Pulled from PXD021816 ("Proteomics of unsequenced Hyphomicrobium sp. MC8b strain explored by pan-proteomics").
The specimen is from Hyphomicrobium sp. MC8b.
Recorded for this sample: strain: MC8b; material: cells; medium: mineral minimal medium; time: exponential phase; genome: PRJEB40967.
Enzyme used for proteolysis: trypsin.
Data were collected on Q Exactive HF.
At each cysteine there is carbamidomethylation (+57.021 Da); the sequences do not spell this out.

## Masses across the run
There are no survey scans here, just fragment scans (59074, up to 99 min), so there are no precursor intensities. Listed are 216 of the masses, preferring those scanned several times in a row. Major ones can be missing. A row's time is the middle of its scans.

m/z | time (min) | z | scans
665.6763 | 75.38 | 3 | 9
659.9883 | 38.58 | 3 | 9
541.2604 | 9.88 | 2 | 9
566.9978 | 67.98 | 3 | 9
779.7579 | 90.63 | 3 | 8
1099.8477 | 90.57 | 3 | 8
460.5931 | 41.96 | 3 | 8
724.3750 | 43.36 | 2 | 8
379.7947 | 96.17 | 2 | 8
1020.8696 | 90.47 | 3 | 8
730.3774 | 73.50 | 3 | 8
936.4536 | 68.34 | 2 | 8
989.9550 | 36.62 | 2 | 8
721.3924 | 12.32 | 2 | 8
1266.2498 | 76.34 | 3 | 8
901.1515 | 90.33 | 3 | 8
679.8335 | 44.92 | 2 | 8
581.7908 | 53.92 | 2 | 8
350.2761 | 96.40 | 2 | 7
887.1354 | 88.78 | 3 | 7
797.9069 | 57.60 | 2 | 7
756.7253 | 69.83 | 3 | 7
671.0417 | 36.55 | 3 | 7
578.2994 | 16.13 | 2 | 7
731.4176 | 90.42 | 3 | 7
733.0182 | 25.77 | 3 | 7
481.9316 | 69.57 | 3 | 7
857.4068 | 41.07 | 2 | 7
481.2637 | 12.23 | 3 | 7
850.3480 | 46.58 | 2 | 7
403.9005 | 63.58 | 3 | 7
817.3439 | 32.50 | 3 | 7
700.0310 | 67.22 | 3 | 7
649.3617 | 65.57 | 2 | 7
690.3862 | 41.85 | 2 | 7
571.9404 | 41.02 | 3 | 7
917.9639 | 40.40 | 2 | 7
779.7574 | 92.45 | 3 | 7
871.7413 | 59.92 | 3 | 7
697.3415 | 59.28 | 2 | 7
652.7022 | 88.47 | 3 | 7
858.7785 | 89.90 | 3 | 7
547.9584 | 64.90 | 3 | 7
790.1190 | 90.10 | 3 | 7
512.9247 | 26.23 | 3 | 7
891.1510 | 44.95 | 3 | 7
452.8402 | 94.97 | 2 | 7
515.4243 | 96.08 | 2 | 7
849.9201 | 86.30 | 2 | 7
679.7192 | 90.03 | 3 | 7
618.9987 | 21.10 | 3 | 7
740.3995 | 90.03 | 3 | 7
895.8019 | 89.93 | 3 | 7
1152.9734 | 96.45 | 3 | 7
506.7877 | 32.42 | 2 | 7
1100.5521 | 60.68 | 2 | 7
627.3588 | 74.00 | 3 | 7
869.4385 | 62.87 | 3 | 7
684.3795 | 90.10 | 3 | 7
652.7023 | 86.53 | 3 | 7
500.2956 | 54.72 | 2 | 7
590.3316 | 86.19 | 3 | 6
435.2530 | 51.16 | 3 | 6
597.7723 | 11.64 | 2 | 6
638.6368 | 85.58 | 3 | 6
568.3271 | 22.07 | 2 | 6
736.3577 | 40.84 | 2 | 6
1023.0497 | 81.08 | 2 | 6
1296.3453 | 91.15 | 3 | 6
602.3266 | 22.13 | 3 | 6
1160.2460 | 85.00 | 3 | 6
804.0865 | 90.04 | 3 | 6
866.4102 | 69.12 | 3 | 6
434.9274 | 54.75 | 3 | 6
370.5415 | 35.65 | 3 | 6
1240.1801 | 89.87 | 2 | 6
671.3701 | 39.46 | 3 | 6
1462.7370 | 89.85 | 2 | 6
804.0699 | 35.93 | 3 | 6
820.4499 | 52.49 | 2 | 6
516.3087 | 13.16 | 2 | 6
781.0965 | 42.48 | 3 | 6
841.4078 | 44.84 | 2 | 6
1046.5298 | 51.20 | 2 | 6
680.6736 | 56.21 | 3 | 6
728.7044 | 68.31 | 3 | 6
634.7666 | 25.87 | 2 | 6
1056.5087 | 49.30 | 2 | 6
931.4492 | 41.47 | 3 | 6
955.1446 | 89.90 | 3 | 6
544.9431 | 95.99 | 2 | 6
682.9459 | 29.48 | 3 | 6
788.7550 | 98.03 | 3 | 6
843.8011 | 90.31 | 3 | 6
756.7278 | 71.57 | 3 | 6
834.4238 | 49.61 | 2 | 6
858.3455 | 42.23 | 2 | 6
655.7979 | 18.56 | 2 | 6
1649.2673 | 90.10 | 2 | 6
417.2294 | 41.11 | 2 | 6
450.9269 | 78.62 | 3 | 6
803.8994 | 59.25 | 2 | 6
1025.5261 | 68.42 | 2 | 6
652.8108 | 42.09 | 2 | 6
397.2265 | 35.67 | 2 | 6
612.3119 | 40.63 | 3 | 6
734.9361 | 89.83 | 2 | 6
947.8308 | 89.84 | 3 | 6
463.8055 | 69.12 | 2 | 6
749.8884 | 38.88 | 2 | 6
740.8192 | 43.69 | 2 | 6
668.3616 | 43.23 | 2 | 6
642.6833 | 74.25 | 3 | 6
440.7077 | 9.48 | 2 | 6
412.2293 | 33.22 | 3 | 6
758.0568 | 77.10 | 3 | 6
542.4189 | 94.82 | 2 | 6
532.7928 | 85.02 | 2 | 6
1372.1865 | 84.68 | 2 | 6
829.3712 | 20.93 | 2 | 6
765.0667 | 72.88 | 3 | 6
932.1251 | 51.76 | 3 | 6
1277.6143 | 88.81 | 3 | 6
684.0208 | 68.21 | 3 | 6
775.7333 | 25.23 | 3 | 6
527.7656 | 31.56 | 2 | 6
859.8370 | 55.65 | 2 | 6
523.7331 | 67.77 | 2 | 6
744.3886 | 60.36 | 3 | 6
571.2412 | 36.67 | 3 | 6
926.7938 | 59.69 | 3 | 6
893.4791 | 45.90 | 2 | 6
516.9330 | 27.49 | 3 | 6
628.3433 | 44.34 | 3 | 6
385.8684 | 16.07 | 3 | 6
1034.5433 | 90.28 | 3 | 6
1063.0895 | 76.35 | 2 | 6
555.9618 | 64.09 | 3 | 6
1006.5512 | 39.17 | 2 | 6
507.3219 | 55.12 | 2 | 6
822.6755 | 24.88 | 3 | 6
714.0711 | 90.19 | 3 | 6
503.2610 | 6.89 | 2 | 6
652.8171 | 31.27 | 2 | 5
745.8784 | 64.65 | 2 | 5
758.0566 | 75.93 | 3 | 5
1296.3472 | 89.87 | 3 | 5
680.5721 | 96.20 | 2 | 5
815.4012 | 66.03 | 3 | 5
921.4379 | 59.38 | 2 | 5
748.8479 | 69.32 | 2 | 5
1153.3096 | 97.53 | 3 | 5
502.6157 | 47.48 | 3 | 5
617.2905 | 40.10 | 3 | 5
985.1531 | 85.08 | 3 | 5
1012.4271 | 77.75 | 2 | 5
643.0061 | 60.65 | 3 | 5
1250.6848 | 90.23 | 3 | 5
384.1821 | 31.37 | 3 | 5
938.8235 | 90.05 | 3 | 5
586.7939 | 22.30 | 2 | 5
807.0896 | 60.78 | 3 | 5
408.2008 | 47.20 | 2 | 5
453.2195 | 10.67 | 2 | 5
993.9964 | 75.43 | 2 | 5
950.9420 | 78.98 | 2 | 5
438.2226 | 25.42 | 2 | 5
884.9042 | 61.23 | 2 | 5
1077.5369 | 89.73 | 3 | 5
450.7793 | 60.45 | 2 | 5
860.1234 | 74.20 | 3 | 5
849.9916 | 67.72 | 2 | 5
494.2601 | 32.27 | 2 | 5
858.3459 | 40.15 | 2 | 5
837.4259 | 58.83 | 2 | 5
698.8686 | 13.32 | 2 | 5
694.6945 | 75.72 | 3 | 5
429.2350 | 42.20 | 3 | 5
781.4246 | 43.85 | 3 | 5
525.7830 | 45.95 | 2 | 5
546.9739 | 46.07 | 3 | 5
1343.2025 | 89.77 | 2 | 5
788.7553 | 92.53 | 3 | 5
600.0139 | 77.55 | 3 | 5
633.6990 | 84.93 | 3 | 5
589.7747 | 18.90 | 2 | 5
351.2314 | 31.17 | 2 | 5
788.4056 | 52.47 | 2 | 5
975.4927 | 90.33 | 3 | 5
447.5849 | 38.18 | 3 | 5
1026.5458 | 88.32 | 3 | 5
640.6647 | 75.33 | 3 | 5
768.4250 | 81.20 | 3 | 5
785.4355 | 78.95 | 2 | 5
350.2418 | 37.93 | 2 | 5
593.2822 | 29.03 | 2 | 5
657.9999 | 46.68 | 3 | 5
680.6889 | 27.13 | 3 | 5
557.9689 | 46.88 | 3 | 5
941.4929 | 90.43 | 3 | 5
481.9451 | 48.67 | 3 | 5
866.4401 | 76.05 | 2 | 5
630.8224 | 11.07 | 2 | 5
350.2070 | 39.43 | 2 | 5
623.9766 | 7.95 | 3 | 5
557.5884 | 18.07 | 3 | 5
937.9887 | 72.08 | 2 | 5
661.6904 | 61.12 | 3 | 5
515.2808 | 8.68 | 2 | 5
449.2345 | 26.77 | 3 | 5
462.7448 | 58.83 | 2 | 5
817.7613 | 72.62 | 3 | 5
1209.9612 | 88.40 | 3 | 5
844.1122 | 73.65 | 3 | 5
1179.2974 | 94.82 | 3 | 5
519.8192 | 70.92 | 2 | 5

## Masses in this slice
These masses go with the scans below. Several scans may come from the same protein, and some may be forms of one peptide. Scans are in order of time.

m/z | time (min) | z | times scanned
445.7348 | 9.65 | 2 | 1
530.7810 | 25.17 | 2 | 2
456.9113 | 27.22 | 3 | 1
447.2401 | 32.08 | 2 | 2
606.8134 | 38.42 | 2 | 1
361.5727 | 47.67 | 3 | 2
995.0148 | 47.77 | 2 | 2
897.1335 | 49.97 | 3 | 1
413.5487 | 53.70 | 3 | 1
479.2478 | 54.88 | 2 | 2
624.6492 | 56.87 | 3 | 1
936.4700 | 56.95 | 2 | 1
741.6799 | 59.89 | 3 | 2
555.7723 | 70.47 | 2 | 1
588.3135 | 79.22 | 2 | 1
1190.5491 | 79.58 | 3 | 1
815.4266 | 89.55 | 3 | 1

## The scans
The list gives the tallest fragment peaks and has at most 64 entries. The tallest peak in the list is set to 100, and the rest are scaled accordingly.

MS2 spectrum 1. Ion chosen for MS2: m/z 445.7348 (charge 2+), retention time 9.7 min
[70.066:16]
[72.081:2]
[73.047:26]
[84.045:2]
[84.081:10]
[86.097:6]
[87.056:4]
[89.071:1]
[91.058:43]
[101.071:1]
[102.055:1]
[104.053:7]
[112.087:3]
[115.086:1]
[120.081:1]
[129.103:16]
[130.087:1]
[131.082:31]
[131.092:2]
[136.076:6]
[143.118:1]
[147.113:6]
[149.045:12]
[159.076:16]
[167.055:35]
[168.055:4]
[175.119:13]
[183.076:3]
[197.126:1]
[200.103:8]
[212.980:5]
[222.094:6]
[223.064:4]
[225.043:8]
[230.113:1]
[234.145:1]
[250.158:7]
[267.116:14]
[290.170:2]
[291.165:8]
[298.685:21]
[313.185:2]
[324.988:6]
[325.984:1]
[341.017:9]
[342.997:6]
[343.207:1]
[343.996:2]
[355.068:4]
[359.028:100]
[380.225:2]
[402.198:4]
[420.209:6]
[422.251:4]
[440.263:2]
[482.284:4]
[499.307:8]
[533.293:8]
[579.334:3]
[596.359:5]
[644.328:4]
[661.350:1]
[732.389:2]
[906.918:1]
Assignments: 147.113: y1, 234.145: y2, 291.165: y3, 420.209: y4, 533.293: y5, 661.350: y6, 732.389: y7, 159.076: b2, 230.113: b3, 129.103: y1-H2O, 130.087: y1-NH3, 402.198: y4-H2O, 644.328: y6-NH3, 131.082: a2, 84.045: immonium E-H2O, 84.081: immonium K-NH3, 86.097: immonium L/I, 101.071: immonium Q, 102.055: immonium E
Top candidate: SAAQLEGSK (99%)

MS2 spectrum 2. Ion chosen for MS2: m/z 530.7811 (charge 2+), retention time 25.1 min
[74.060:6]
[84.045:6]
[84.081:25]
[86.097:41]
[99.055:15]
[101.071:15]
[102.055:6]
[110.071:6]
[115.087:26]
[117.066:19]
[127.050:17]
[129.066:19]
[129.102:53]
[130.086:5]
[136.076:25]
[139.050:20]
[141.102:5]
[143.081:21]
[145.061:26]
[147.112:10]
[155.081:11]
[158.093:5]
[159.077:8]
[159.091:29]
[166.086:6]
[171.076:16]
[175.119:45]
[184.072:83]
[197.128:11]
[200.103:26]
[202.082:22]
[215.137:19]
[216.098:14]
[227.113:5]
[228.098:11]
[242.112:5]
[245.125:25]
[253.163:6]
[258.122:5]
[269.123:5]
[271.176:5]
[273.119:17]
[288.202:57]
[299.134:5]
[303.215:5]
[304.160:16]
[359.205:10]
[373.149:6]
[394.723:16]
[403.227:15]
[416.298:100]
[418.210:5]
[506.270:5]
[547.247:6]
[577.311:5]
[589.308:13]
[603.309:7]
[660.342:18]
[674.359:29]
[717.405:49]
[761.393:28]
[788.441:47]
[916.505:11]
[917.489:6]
Assignments: 147.112: y1, 303.215: y2, 416.298: y3, 717.405: y5, 359.205: y5^2+, 788.441: y6, 394.723: y6^2+, 916.505: y8, 145.061: b2, 202.082: b3, 273.119: b4, 129.102: y1-H2O, 130.086: y1-NH3, 127.050: b2-H2O, 184.072: b3-H2O, 117.066: a2, 245.125: a4, 101.071: internal GA-CO, 115.087: internal AA-CO, 129.066: internal GA, 143.081: internal AA, 200.103: internal GAA, 216.098: internal SGA, 258.122: internal AW, 373.149: internal AWD, 84.081: immonium K-NH3, 86.097: immonium L/I, 159.091: immonium W
Top candidate: GSGAAWDLRK (99%)

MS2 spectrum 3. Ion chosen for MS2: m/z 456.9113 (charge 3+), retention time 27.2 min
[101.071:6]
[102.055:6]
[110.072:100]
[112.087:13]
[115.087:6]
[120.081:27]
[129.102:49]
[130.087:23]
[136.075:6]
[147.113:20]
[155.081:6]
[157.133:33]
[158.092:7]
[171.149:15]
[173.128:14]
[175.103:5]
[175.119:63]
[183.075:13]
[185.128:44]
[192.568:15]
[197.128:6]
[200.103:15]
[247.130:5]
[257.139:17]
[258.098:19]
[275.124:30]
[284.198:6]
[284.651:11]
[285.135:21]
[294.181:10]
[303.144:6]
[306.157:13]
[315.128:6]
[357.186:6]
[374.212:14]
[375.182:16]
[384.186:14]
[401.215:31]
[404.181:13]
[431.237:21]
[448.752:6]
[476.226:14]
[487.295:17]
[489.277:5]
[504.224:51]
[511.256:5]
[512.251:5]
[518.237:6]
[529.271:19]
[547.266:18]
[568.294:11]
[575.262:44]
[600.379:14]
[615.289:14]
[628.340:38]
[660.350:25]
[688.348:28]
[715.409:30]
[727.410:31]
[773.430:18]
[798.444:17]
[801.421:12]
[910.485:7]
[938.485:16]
Assignments: 147.113: y1, 294.181: y2, 431.237: y3, 568.294: y4, 284.651: y4^2+, 375.182: b3, 504.224: b4, 575.262: b5, 688.348: b6, 801.421: b7, 401.215: b7^2+, 938.485: b8, 129.102: y1-H2O, 130.087: y1-NH3, 529.271: b9-H2O^2+, 476.226: a4, 547.266: a5, 660.350: a6, 773.430: a7, 910.485: a8, 102.055: immonium E, 110.072: immonium H, 112.087: immonium R-NH3, 120.081: immonium F
Top candidate: RSMEALIHHFK (99%)

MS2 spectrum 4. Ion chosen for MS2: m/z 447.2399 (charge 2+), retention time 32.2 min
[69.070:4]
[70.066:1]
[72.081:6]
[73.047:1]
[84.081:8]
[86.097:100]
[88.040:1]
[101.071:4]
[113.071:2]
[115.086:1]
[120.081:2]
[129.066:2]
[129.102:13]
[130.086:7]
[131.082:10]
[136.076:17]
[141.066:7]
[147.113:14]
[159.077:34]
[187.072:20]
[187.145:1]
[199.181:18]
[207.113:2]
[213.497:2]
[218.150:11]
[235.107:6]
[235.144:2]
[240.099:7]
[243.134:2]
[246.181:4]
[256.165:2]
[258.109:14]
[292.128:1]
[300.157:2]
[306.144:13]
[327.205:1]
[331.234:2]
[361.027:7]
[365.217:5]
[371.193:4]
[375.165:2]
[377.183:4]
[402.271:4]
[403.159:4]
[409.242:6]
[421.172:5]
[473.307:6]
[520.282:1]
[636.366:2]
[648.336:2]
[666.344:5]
Assignments: 147.113: y1, 218.150: y2, 331.234: y3, 402.271: y4, 473.307: y5, 636.366: y6, 187.072: b2, 258.109: b3, 421.172: b4, 129.102: y1-H2O, 130.086: y1-NH3, 240.099: b3-H2O, 403.159: b4-H2O, 88.040: a1, 159.077: a2, 207.113: internal AY-CO, 235.107: internal AY, 256.165: internal AAI, 306.144: internal AAY, 327.205: internal AAIA, 377.183: internal AAYA, 84.081: immonium K-NH3, 86.097: immonium L/I, 136.076: immonium Y
Top candidate: DAAYAAIAK (99%)

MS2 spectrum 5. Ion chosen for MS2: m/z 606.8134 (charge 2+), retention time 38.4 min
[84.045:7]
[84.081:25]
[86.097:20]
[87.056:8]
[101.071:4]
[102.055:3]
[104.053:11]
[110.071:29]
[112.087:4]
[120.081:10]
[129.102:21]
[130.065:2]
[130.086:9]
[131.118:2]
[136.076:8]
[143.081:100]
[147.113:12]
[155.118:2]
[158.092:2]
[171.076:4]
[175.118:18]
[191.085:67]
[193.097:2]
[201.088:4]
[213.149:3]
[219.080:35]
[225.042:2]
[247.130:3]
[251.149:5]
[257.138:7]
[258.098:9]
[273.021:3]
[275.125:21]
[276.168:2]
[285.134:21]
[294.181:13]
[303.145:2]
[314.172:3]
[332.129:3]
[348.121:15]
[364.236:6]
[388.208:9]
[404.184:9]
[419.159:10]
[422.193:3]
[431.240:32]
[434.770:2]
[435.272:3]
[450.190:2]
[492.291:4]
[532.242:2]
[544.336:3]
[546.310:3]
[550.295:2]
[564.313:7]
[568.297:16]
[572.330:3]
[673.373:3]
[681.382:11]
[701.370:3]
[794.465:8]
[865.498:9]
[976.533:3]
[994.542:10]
Relative to scan 3, the neutral mass is about 156.10 Da lighter. Recurring here: that scan's y1, y2, y3 and y4. Moved by the same mass: that scan's b3 to 219.080 (b2 here), b4 to 348.121 (b3 here), b5 to 419.159 (b4 here), b6 to 532.242 (b5 here).
Assignments: 147.113: y1, 294.181: y2, 431.240: y3, 568.297: y4, 681.382: y5, 794.465: y6, 865.498: y7, 994.542: y8, 219.080: b2, 348.121: b3, 419.159: b4, 532.242: b5, 129.102: y1-H2O, 130.086: y1-NH3, 276.168: y2-H2O, 976.533: y8-H2O, 191.085: a2, 201.088: internal EA, 247.130: internal HH-CO, 251.149: internal IH, 257.138: internal HF-CO, 275.125: internal HH, 285.134: internal HF, 314.172: internal EAL, 332.129: internal MEA, 364.236: internal LIH, 388.208: internal IHH, 422.193: internal HHF, 435.272: internal ALIH, 84.045: immonium E-H2O, 84.081: immonium K-NH3, 86.097: immonium L/I, 102.055: immonium E, 104.053: immonium M, 110.071: immonium H, 120.081: immonium F
Top candidate: SMEALIHHFK (99%)

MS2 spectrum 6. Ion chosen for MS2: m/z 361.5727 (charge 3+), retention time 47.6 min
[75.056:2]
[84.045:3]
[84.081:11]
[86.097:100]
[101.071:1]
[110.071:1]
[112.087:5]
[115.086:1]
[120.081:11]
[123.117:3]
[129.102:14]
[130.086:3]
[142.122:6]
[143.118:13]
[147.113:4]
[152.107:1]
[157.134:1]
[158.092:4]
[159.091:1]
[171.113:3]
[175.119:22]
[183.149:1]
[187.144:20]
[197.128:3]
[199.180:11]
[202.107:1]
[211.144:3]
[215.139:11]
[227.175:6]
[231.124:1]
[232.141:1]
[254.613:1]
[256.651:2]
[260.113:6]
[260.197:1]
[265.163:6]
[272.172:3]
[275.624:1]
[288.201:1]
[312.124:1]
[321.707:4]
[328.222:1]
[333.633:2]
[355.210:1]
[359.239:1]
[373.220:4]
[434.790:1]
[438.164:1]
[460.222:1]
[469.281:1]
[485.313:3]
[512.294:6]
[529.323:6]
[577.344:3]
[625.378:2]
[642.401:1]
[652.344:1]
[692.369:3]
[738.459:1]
Assignments: 175.119: y1, 529.323: y4, 265.163: y4^2+, 642.401: y5, 321.707: y5^2+, 434.790: y7^2+, 485.313: y8^2+, 215.139: b2, 328.222: b3, 158.092: y1-NH3, 512.294: y4-NH3, 256.651: y4-NH3^2+, 625.378: y5-NH3, 738.459: y6-NH3, 197.128: b2-H2O, 187.144: a2, 183.149: internal LP-CO, 199.180: internal LL-CO, 211.144: internal LP, 227.175: internal LL, 355.210: internal PTR, 86.097: immonium L/I, 112.087: immonium R-NH3
Top candidate: ITLLLPTRR (99%)

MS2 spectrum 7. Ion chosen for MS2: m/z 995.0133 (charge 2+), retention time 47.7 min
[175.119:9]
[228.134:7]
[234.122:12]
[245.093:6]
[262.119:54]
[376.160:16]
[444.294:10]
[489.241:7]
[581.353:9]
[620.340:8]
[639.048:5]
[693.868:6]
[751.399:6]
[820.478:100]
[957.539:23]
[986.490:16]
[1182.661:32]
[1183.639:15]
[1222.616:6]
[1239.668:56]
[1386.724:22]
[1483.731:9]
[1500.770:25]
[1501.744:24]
Assignments: 175.119: y1, 444.294: y4, 581.353: y5, 820.478: y8, 957.539: y9, 1182.661: y11, 1239.668: y12, 620.340: y12^2+, 1386.724: y13, 693.868: y13^2+, 1500.770: y14, 262.119: b2, 376.160: b3, 489.241: b4, 245.093: b2-NH3, 234.122: a2, 986.490: precursor-NH3^2+, 228.134: internal NI
Top candidate: NFNINFGPQHPAAHGVLR (99%)

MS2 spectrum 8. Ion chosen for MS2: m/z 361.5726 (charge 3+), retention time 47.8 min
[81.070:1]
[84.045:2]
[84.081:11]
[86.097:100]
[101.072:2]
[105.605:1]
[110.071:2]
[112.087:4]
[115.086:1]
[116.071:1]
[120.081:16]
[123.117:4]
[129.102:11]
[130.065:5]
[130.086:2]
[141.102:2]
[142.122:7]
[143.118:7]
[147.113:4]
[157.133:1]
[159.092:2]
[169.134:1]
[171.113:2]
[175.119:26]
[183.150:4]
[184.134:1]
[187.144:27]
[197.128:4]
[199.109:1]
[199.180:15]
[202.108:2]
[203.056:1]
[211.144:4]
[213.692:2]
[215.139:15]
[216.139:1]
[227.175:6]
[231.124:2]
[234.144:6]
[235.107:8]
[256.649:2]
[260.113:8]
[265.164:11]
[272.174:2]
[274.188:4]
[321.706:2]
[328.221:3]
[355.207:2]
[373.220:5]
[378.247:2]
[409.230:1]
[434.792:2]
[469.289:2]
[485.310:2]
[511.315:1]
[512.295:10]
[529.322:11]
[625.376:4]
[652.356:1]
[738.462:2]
The same precursor as scan 6 and at about the same time. Recurring here: that scan's b2, b3, y1, y4, y4^2+, y5^2+, y7^2+ and y8^2+.
Assignments: 175.119: y1, 529.322: y4, 265.164: y4^2+, 321.706: y5^2+, 378.247: y6^2+, 434.792: y7^2+, 485.310: y8^2+, 215.139: b2, 328.221: b3, 511.315: y4-H2O, 512.295: y4-NH3, 256.649: y4-NH3^2+, 625.376: y5-NH3, 738.462: y6-NH3, 197.128: b2-H2O, 187.144: a2, 171.113: internal PT-CO, 183.150: internal LP-CO, 199.109: internal PT, 199.180: internal LL-CO, 211.144: internal LP, 227.175: internal LL, 355.207: internal PTR, 86.097: immonium L/I, 112.087: immonium R-NH3
Top candidate: ITLLLPTRR (99%)

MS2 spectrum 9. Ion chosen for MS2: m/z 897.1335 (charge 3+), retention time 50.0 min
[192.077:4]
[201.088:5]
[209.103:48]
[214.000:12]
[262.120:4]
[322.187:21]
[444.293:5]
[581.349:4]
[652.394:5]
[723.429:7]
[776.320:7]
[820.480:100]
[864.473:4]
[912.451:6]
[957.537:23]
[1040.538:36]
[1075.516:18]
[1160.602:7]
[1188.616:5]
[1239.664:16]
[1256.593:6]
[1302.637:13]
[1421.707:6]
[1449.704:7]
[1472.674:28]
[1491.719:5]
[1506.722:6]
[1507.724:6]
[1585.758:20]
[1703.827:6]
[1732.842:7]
Assignments: 444.293: y4, 581.349: y5, 652.394: y6, 723.429: y7, 820.480: y8, 957.537: y9, 1239.664: y12, 864.473: y16^2+, 201.088: b2, 1075.516: b9, 1188.616: b10, 1302.637: b11, 1449.704: b12, 1506.722: b13, 1585.758: b14-H2O, 1160.602: a10, 209.103: internal AH, 262.120: internal NF, 1507.724: b13 13C
Top candidate: AETEIRNFNINFGPQHPAAHGVLR with an M+1 precursor (99%)

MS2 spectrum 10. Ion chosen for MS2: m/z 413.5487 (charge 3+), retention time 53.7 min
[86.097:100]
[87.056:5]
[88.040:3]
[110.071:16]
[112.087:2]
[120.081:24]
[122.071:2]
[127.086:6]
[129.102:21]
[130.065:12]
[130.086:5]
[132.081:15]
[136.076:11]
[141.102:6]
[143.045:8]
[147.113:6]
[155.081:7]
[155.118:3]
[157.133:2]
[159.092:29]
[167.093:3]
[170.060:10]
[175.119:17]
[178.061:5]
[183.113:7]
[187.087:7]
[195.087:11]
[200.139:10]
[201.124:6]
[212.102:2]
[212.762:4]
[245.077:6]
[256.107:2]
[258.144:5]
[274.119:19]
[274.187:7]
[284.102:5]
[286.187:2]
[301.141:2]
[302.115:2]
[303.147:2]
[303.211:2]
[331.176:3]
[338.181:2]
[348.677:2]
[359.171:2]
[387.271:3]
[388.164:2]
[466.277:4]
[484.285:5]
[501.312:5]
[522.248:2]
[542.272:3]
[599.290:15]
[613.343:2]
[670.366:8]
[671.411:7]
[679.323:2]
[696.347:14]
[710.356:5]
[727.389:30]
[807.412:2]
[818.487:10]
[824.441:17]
Assignments: 147.113: y1, 303.211: y2, 466.277: y3, 613.343: y4, 670.366: y5, 727.389: y6, 824.441: y7, 129.102: y1-H2O, 130.086: y1-NH3, 286.187: y2-NH3, 710.356: y6-NH3, 807.412: y7-NH3, 201.124: a2, 127.086: internal PG-CO, 155.081: internal PG, 212.102: internal PGG, 274.119: internal DW-CO, 302.115: internal DW, 359.171: internal PGGF, 86.097: immonium L/I, 88.040: immonium D, 112.087: immonium R-NH3, 120.081: immonium F, 136.076: immonium Y, 159.092: immonium W
Top candidate: IDWPGGFYRK (99%)

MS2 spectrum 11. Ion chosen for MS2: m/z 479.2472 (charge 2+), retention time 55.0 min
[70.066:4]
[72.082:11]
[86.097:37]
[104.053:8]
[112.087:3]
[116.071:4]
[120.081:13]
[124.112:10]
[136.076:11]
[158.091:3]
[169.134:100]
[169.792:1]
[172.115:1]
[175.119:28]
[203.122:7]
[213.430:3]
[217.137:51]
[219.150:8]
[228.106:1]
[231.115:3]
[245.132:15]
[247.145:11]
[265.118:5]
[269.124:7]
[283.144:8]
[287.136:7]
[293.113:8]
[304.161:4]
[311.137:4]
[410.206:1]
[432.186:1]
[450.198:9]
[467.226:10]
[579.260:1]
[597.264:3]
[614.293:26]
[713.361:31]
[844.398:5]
Assignments: 175.119: y1, 304.161: y2, 467.226: y3, 614.293: y4, 713.361: y5, 844.398: y6, 245.132: b2, 158.091: y1-NH3, 287.136: y2-NH3, 450.198: y3-NH3, 597.264: y4-NH3, 217.137: a2, 203.122: internal MV-CO, 219.150: internal VF-CO, 231.115: internal MV, 247.145: internal VF, 265.118: internal YE-CO, 283.144: internal FY-CO, 293.113: internal YE, 311.137: internal FY, 410.206: internal VFY, 72.082: immonium V, 86.097: immonium L/I, 104.053: immonium M, 112.087: immonium R-NH3, 120.081: immonium F, 136.076: immonium Y
Top candidate: LMVFYER (99%)

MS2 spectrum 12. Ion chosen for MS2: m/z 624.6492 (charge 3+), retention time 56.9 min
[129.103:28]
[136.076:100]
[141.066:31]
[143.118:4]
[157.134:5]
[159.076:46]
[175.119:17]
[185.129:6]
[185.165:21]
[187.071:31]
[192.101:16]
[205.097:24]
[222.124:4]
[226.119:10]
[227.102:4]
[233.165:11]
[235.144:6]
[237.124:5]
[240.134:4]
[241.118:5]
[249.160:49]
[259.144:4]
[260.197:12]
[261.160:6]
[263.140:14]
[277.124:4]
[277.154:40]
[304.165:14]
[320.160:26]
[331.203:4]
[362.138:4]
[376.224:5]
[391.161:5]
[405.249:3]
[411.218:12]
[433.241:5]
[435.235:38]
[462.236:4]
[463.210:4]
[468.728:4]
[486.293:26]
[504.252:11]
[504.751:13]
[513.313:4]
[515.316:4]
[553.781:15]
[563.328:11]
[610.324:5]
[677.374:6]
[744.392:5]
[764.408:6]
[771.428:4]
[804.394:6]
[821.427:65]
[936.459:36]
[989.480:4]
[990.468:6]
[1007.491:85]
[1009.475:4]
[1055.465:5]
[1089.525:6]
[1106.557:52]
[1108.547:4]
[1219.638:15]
Assignments: 175.119: y1, 435.235: y3, 563.328: y4, 677.374: y5, 764.408: y6, 821.427: y7, 411.218: y7^2+, 936.459: y8, 468.728: y8^2+, 1007.491: y9, 504.252: y9^2+, 1106.557: y10, 553.781: y10^2+, 1219.638: y11, 610.324: y11^2+, 187.071: b2, 391.161: b4, 1108.547: b11, 804.394: y7-NH3, 989.480: y9-H2O, 990.468: y9-NH3, 1089.525: y10-NH3, 159.076: a2, 205.097: internal FG, 235.144: internal VY-CO, 249.160: internal YL-CO, 263.140: internal VY, 277.154: internal YL, 304.165: internal FGV, 320.160: internal GVY, 376.224: internal VYL, 433.241: internal GVYL, 136.076: immonium Y, 504.751: y9^2+ 13C
Top candidate: GEFGVYLVADGSNKPYR (99%)

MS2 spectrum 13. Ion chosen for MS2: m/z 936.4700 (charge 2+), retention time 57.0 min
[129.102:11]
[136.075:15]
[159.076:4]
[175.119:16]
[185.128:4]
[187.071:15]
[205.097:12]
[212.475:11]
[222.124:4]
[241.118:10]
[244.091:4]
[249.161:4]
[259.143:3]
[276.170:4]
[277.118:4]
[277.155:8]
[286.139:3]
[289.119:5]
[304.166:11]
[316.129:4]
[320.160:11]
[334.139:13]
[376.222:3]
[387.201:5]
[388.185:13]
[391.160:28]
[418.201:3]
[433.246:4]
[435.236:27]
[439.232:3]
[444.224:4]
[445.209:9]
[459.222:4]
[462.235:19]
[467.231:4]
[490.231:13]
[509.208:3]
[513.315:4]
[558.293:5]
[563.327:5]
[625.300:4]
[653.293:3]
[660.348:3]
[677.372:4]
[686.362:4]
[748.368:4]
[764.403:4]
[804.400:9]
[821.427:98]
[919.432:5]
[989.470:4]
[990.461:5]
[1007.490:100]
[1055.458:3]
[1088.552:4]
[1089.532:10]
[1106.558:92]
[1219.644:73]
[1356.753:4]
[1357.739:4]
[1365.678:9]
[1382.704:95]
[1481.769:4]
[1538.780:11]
The same neutral mass as scan 12, at another charge and at about the same time. Recurring here: that scan's y3, y4, y5, y6, y7, y9, y10 and y11.
Assignments: 175.119: y1, 435.236: y3, 563.327: y4, 677.372: y5, 764.403: y6, 821.427: y7, 1007.490: y9, 1106.558: y10, 1219.644: y11, 1382.704: y12, 1481.769: y13, 187.071: b2, 334.139: b3, 391.160: b4, 490.231: b5, 653.293: b6, 660.348: y5-NH3, 804.400: y7-NH3, 919.432: y8-NH3, 989.470: y9-H2O, 990.461: y9-NH3, 1088.552: y10-H2O, 1089.532: y10-NH3, 1365.678: y12-NH3, 316.129: b3-H2O, 748.368: b7-H2O, 159.076: a2, 462.235: a5, 625.300: a6, 205.097: internal FG, 244.091: internal ADG, 249.161: internal YL-CO, 277.118: internal EF, 277.155: internal YL, 286.139: internal VAD, 304.166: internal FGV, 320.160: internal GVY, 376.222: internal VYL, 387.201: internal GSNK, 433.246: internal GVYL, 467.231: internal FGVY, 136.075: immonium Y
Top candidate: GEFGVYLVADGSNKPYR (99%)

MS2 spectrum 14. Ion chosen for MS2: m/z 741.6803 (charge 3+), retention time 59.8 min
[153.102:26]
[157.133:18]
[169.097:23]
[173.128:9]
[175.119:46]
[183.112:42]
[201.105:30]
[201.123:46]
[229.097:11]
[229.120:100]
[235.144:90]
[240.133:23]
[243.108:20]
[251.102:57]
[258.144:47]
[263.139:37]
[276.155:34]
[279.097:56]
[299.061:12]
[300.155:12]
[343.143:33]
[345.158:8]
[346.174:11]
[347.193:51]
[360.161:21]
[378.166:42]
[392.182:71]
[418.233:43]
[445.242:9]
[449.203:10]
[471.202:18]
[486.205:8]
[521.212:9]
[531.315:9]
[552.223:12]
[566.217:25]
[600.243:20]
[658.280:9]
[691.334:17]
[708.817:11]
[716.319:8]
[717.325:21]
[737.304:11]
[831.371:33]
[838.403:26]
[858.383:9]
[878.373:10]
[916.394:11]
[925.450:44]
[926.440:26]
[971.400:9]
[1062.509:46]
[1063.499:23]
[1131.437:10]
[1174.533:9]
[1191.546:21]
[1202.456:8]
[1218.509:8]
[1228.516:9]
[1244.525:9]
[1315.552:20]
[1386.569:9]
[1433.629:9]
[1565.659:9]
Assignments: 276.155: y2, 347.193: y3, 418.233: y4, 531.315: y5, 691.334: y6, 346.174: y6^2+, 838.403: y7, 925.450: y8, 1062.509: y9, 1191.546: y10, 1433.629: y12, 717.325: y12^2+, 831.371: y14^2+, 229.120: b2, 392.182: b3, 258.144: y2-H2O, 201.105: y4-NH3^2+, 1174.533: y10-NH3, 708.817: y12-NH3^2+, 858.383: y15-NH3^2+, 201.123: a2, 169.097: internal AP, 235.144: internal YV-CO, 243.108: internal NQ, 251.102: internal DY-CO, 263.139: internal YV, 279.097: internal DY, 343.143: internal PMN, 345.158: internal CLA, 378.166: internal DYV, 449.203: internal DYVA, 471.202: internal PMNQ, 600.243: internal PMNQE, 737.304: internal PMNQEH
Top candidate: LDYVAPMNQEHSFCLAAEK (99%)

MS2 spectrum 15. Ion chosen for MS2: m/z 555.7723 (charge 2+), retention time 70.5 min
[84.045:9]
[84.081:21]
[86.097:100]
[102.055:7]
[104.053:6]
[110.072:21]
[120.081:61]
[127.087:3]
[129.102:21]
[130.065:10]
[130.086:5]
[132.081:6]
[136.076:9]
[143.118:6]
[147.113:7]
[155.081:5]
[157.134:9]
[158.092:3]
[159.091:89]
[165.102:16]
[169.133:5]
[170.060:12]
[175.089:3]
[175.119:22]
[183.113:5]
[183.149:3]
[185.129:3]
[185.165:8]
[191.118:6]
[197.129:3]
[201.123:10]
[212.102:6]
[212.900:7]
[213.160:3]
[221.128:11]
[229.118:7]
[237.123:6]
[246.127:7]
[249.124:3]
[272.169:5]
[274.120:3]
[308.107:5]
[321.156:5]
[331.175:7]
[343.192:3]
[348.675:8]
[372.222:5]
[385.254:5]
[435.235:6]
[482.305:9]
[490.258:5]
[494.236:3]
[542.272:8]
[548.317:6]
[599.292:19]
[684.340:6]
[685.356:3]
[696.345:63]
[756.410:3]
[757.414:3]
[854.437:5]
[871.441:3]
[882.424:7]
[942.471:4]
Compared with scan 10, the neutral mass is about 128.09 Da lighter. Shifted by that mass: that scan's y2 to 175.119 (y1 here), y5 to 542.272 (y4 here), y6 to 599.292 (y5 here), y7 to 696.345 (y6 here).
Assignments: 175.119: y1, 542.272: y4, 599.292: y5, 696.345: y6, 348.675: y6^2+, 882.424: y7, 229.118: b2, 158.092: y1-NH3, 321.156: y2-NH3, 494.236: b4-H2O, 201.123: a2, 127.087: internal PG-CO, 155.081: internal PG, 212.102: internal PGG, 86.097: immonium L/I, 120.081: immonium F, 136.076: immonium Y, 159.091: immonium W
Top candidate: IDWPGGFYR (85%)

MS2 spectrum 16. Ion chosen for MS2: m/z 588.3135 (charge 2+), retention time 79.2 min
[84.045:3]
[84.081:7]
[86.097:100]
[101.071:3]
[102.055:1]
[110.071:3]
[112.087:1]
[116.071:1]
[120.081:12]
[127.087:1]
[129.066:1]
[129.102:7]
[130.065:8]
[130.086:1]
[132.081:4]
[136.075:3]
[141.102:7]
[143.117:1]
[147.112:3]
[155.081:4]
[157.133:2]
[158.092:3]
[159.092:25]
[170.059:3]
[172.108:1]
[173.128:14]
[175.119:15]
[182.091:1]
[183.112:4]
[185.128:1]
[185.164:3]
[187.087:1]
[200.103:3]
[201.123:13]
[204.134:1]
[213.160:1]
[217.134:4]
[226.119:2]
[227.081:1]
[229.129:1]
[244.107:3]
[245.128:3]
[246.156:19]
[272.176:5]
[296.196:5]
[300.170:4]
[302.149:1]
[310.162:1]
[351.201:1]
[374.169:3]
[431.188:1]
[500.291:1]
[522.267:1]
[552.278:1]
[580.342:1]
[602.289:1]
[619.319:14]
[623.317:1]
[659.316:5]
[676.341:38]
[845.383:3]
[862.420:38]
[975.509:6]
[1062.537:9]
Assignments: 175.119: y1, 246.156: y2, 522.267: y4, 619.319: y5, 310.162: y5^2+, 676.341: y6, 862.420: y7, 975.509: y8, 1062.537: y9, 201.123: b2, 500.291: b4, 158.092: y1-NH3, 229.129: y2-NH3, 602.289: y5-NH3, 659.316: y6-NH3, 183.112: b2-H2O, 296.196: b3-H2O, 173.128: a2, 127.087: internal GP-CO, 155.081: internal GP, 217.134: internal PF-CO, 244.107: internal WG, 245.128: internal PF, 272.176: internal IW-CO, 300.170: internal IW, 302.149: internal GPF, 374.169: internal PFE, 84.045: immonium E-H2O, 86.097: immonium L/I, 102.055: immonium E, 112.087: immonium R-NH3, 120.081: immonium F, 159.092: immonium W
Top candidate: ISIWGPFEAR (99%)

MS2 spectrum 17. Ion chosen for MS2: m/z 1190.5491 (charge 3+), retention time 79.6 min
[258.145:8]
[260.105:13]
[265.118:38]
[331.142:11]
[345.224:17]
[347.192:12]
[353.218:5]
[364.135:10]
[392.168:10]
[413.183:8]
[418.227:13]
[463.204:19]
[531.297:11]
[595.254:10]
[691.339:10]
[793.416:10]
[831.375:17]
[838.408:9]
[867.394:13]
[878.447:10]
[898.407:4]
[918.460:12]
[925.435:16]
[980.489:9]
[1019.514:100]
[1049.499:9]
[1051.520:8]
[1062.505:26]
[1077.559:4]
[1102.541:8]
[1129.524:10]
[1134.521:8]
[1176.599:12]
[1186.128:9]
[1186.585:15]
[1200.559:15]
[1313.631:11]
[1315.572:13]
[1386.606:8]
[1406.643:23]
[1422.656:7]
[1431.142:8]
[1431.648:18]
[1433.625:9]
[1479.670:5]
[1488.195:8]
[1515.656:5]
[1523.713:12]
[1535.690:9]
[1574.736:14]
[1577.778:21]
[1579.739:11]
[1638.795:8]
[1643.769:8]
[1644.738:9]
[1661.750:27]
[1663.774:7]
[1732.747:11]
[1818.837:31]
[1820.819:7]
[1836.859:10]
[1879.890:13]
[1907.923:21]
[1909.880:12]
Assignments: 347.192: y3, 418.227: y4, 691.339: y6, 838.408: y7, 925.435: y8, 1062.505: y9, 1433.625: y12, 1661.750: y14, 831.375: y14^2+, 1732.747: y15, 1431.142: y24^2+, 265.118: b2, 595.254: b5, 1574.736: b13, 1836.859: b15, 1907.923: b16, 258.145: y2-H2O, 1644.738: y14-NH3, 1422.656: y24-NH3^2+, 1643.769: y28-H2O^2+, 1818.837: b15-H2O, 1879.890: a16, 331.142: internal MQA, 1431.648: y24^2+ 13C
Top candidate: TYMQAIGYFDRLDYVAPMNQEHSFCLAAEK with an M+1 precursor (90%)

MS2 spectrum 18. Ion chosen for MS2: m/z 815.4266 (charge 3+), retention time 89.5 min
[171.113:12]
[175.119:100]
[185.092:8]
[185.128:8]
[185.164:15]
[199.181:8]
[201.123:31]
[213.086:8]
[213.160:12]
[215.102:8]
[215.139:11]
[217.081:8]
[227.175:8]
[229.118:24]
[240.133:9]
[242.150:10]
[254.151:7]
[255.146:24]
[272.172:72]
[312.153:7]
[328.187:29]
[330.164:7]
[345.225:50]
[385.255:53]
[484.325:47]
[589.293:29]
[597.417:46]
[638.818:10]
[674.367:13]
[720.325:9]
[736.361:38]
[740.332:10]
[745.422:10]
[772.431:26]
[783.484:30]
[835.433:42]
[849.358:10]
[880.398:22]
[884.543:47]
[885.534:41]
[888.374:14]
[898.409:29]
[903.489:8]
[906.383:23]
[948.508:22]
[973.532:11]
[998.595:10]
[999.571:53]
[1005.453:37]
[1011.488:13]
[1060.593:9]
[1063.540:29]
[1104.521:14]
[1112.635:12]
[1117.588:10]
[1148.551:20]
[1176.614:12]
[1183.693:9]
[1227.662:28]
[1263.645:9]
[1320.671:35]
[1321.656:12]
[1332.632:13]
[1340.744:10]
Assignments: 175.119: y1, 589.293: y5, 736.361: y6, 835.433: y7, 948.508: y8, 1063.540: y9, 1176.614: y10, 1263.645: y11, 1320.671: y12, 740.332: b7, 898.409: b9, 1011.488: b10, 880.398: b9-H2O, 328.187: internal DIV
Top candidate: GHM(+15.99)LADVSAILGSLDIVFGEIDR (45%) or GHM(+15.99)LADVSAIIGSLDIVFGEIDR (45%)
The I/L forms fit the peaks equally well.

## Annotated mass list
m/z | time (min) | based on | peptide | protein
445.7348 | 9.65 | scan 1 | SAAQLEGSK | purD
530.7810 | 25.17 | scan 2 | GSGAAWDLRK | nuoD
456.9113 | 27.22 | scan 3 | RSMEALIHHFK | nuoD
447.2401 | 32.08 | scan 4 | DAAYAAIAK | purD
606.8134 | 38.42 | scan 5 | SMEALIHHFK | nuoD
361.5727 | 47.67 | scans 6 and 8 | ITLLLPTRR | ATP-dependent helicase/nuclease subunit B (A0A1I7MV37)
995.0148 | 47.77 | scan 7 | NFNINFGPQHPAAHGVLR | nuoD
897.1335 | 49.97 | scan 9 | AETEIRNFNINFGPQHPAAHGVLR with an M+1 precursor | nuoD
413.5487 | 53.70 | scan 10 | IDWPGGFYRK | purD
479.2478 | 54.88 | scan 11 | LMVFYER | nuoD
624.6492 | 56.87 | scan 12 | GEFGVYLVADGSNKPYR | a variant or close relative of nuoD
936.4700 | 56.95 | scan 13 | GEFGVYLVADGSNKPYR | a variant or close relative of nuoD
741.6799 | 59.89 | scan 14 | LDYVAPMNQEHSFCLAAEK | nuoD
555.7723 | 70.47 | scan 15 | IDWPGGFYR | purD
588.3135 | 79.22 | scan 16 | ISIWGPFEAR | ATP-dependent helicase/nuclease subunit B (A0A1I7MV37)
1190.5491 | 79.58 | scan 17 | TYMQAIGYFDRLDYVAPMNQEHSFCLAAEK with an M+1 precursor | nuoD
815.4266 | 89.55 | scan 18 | GHM(+15.99)LADVSAILGSLDIVFGEIDR (I or L uncertain) | nuoD

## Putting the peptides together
- Scans 1, 4, 10 and 15: 4 peptides of Phosphoribosylamine--glycine ligase (purD, A0A1I7NLM0, Hyphomicrobium facile). These scans cover residues 95-103 and 395-413 of its 425 residues.
- Scans 2, 3, 5, 7, 9, 11, 12, 13, 14, 17 and 18: 10 peptides of NADH-quinone oxidoreductase subunit D (nuoD, A0A1I7NG75, Hyphomicrobium facile) or of its close relatives.
- Scans 6, 8 and 16: 2 peptides of ATP-dependent helicase/nuclease subunit B (SAMN04488557_0399, A0A1I7MV37, Hyphomicrobium facile). These scans cover residues 43-51 and 626-635 of its 1043 residues.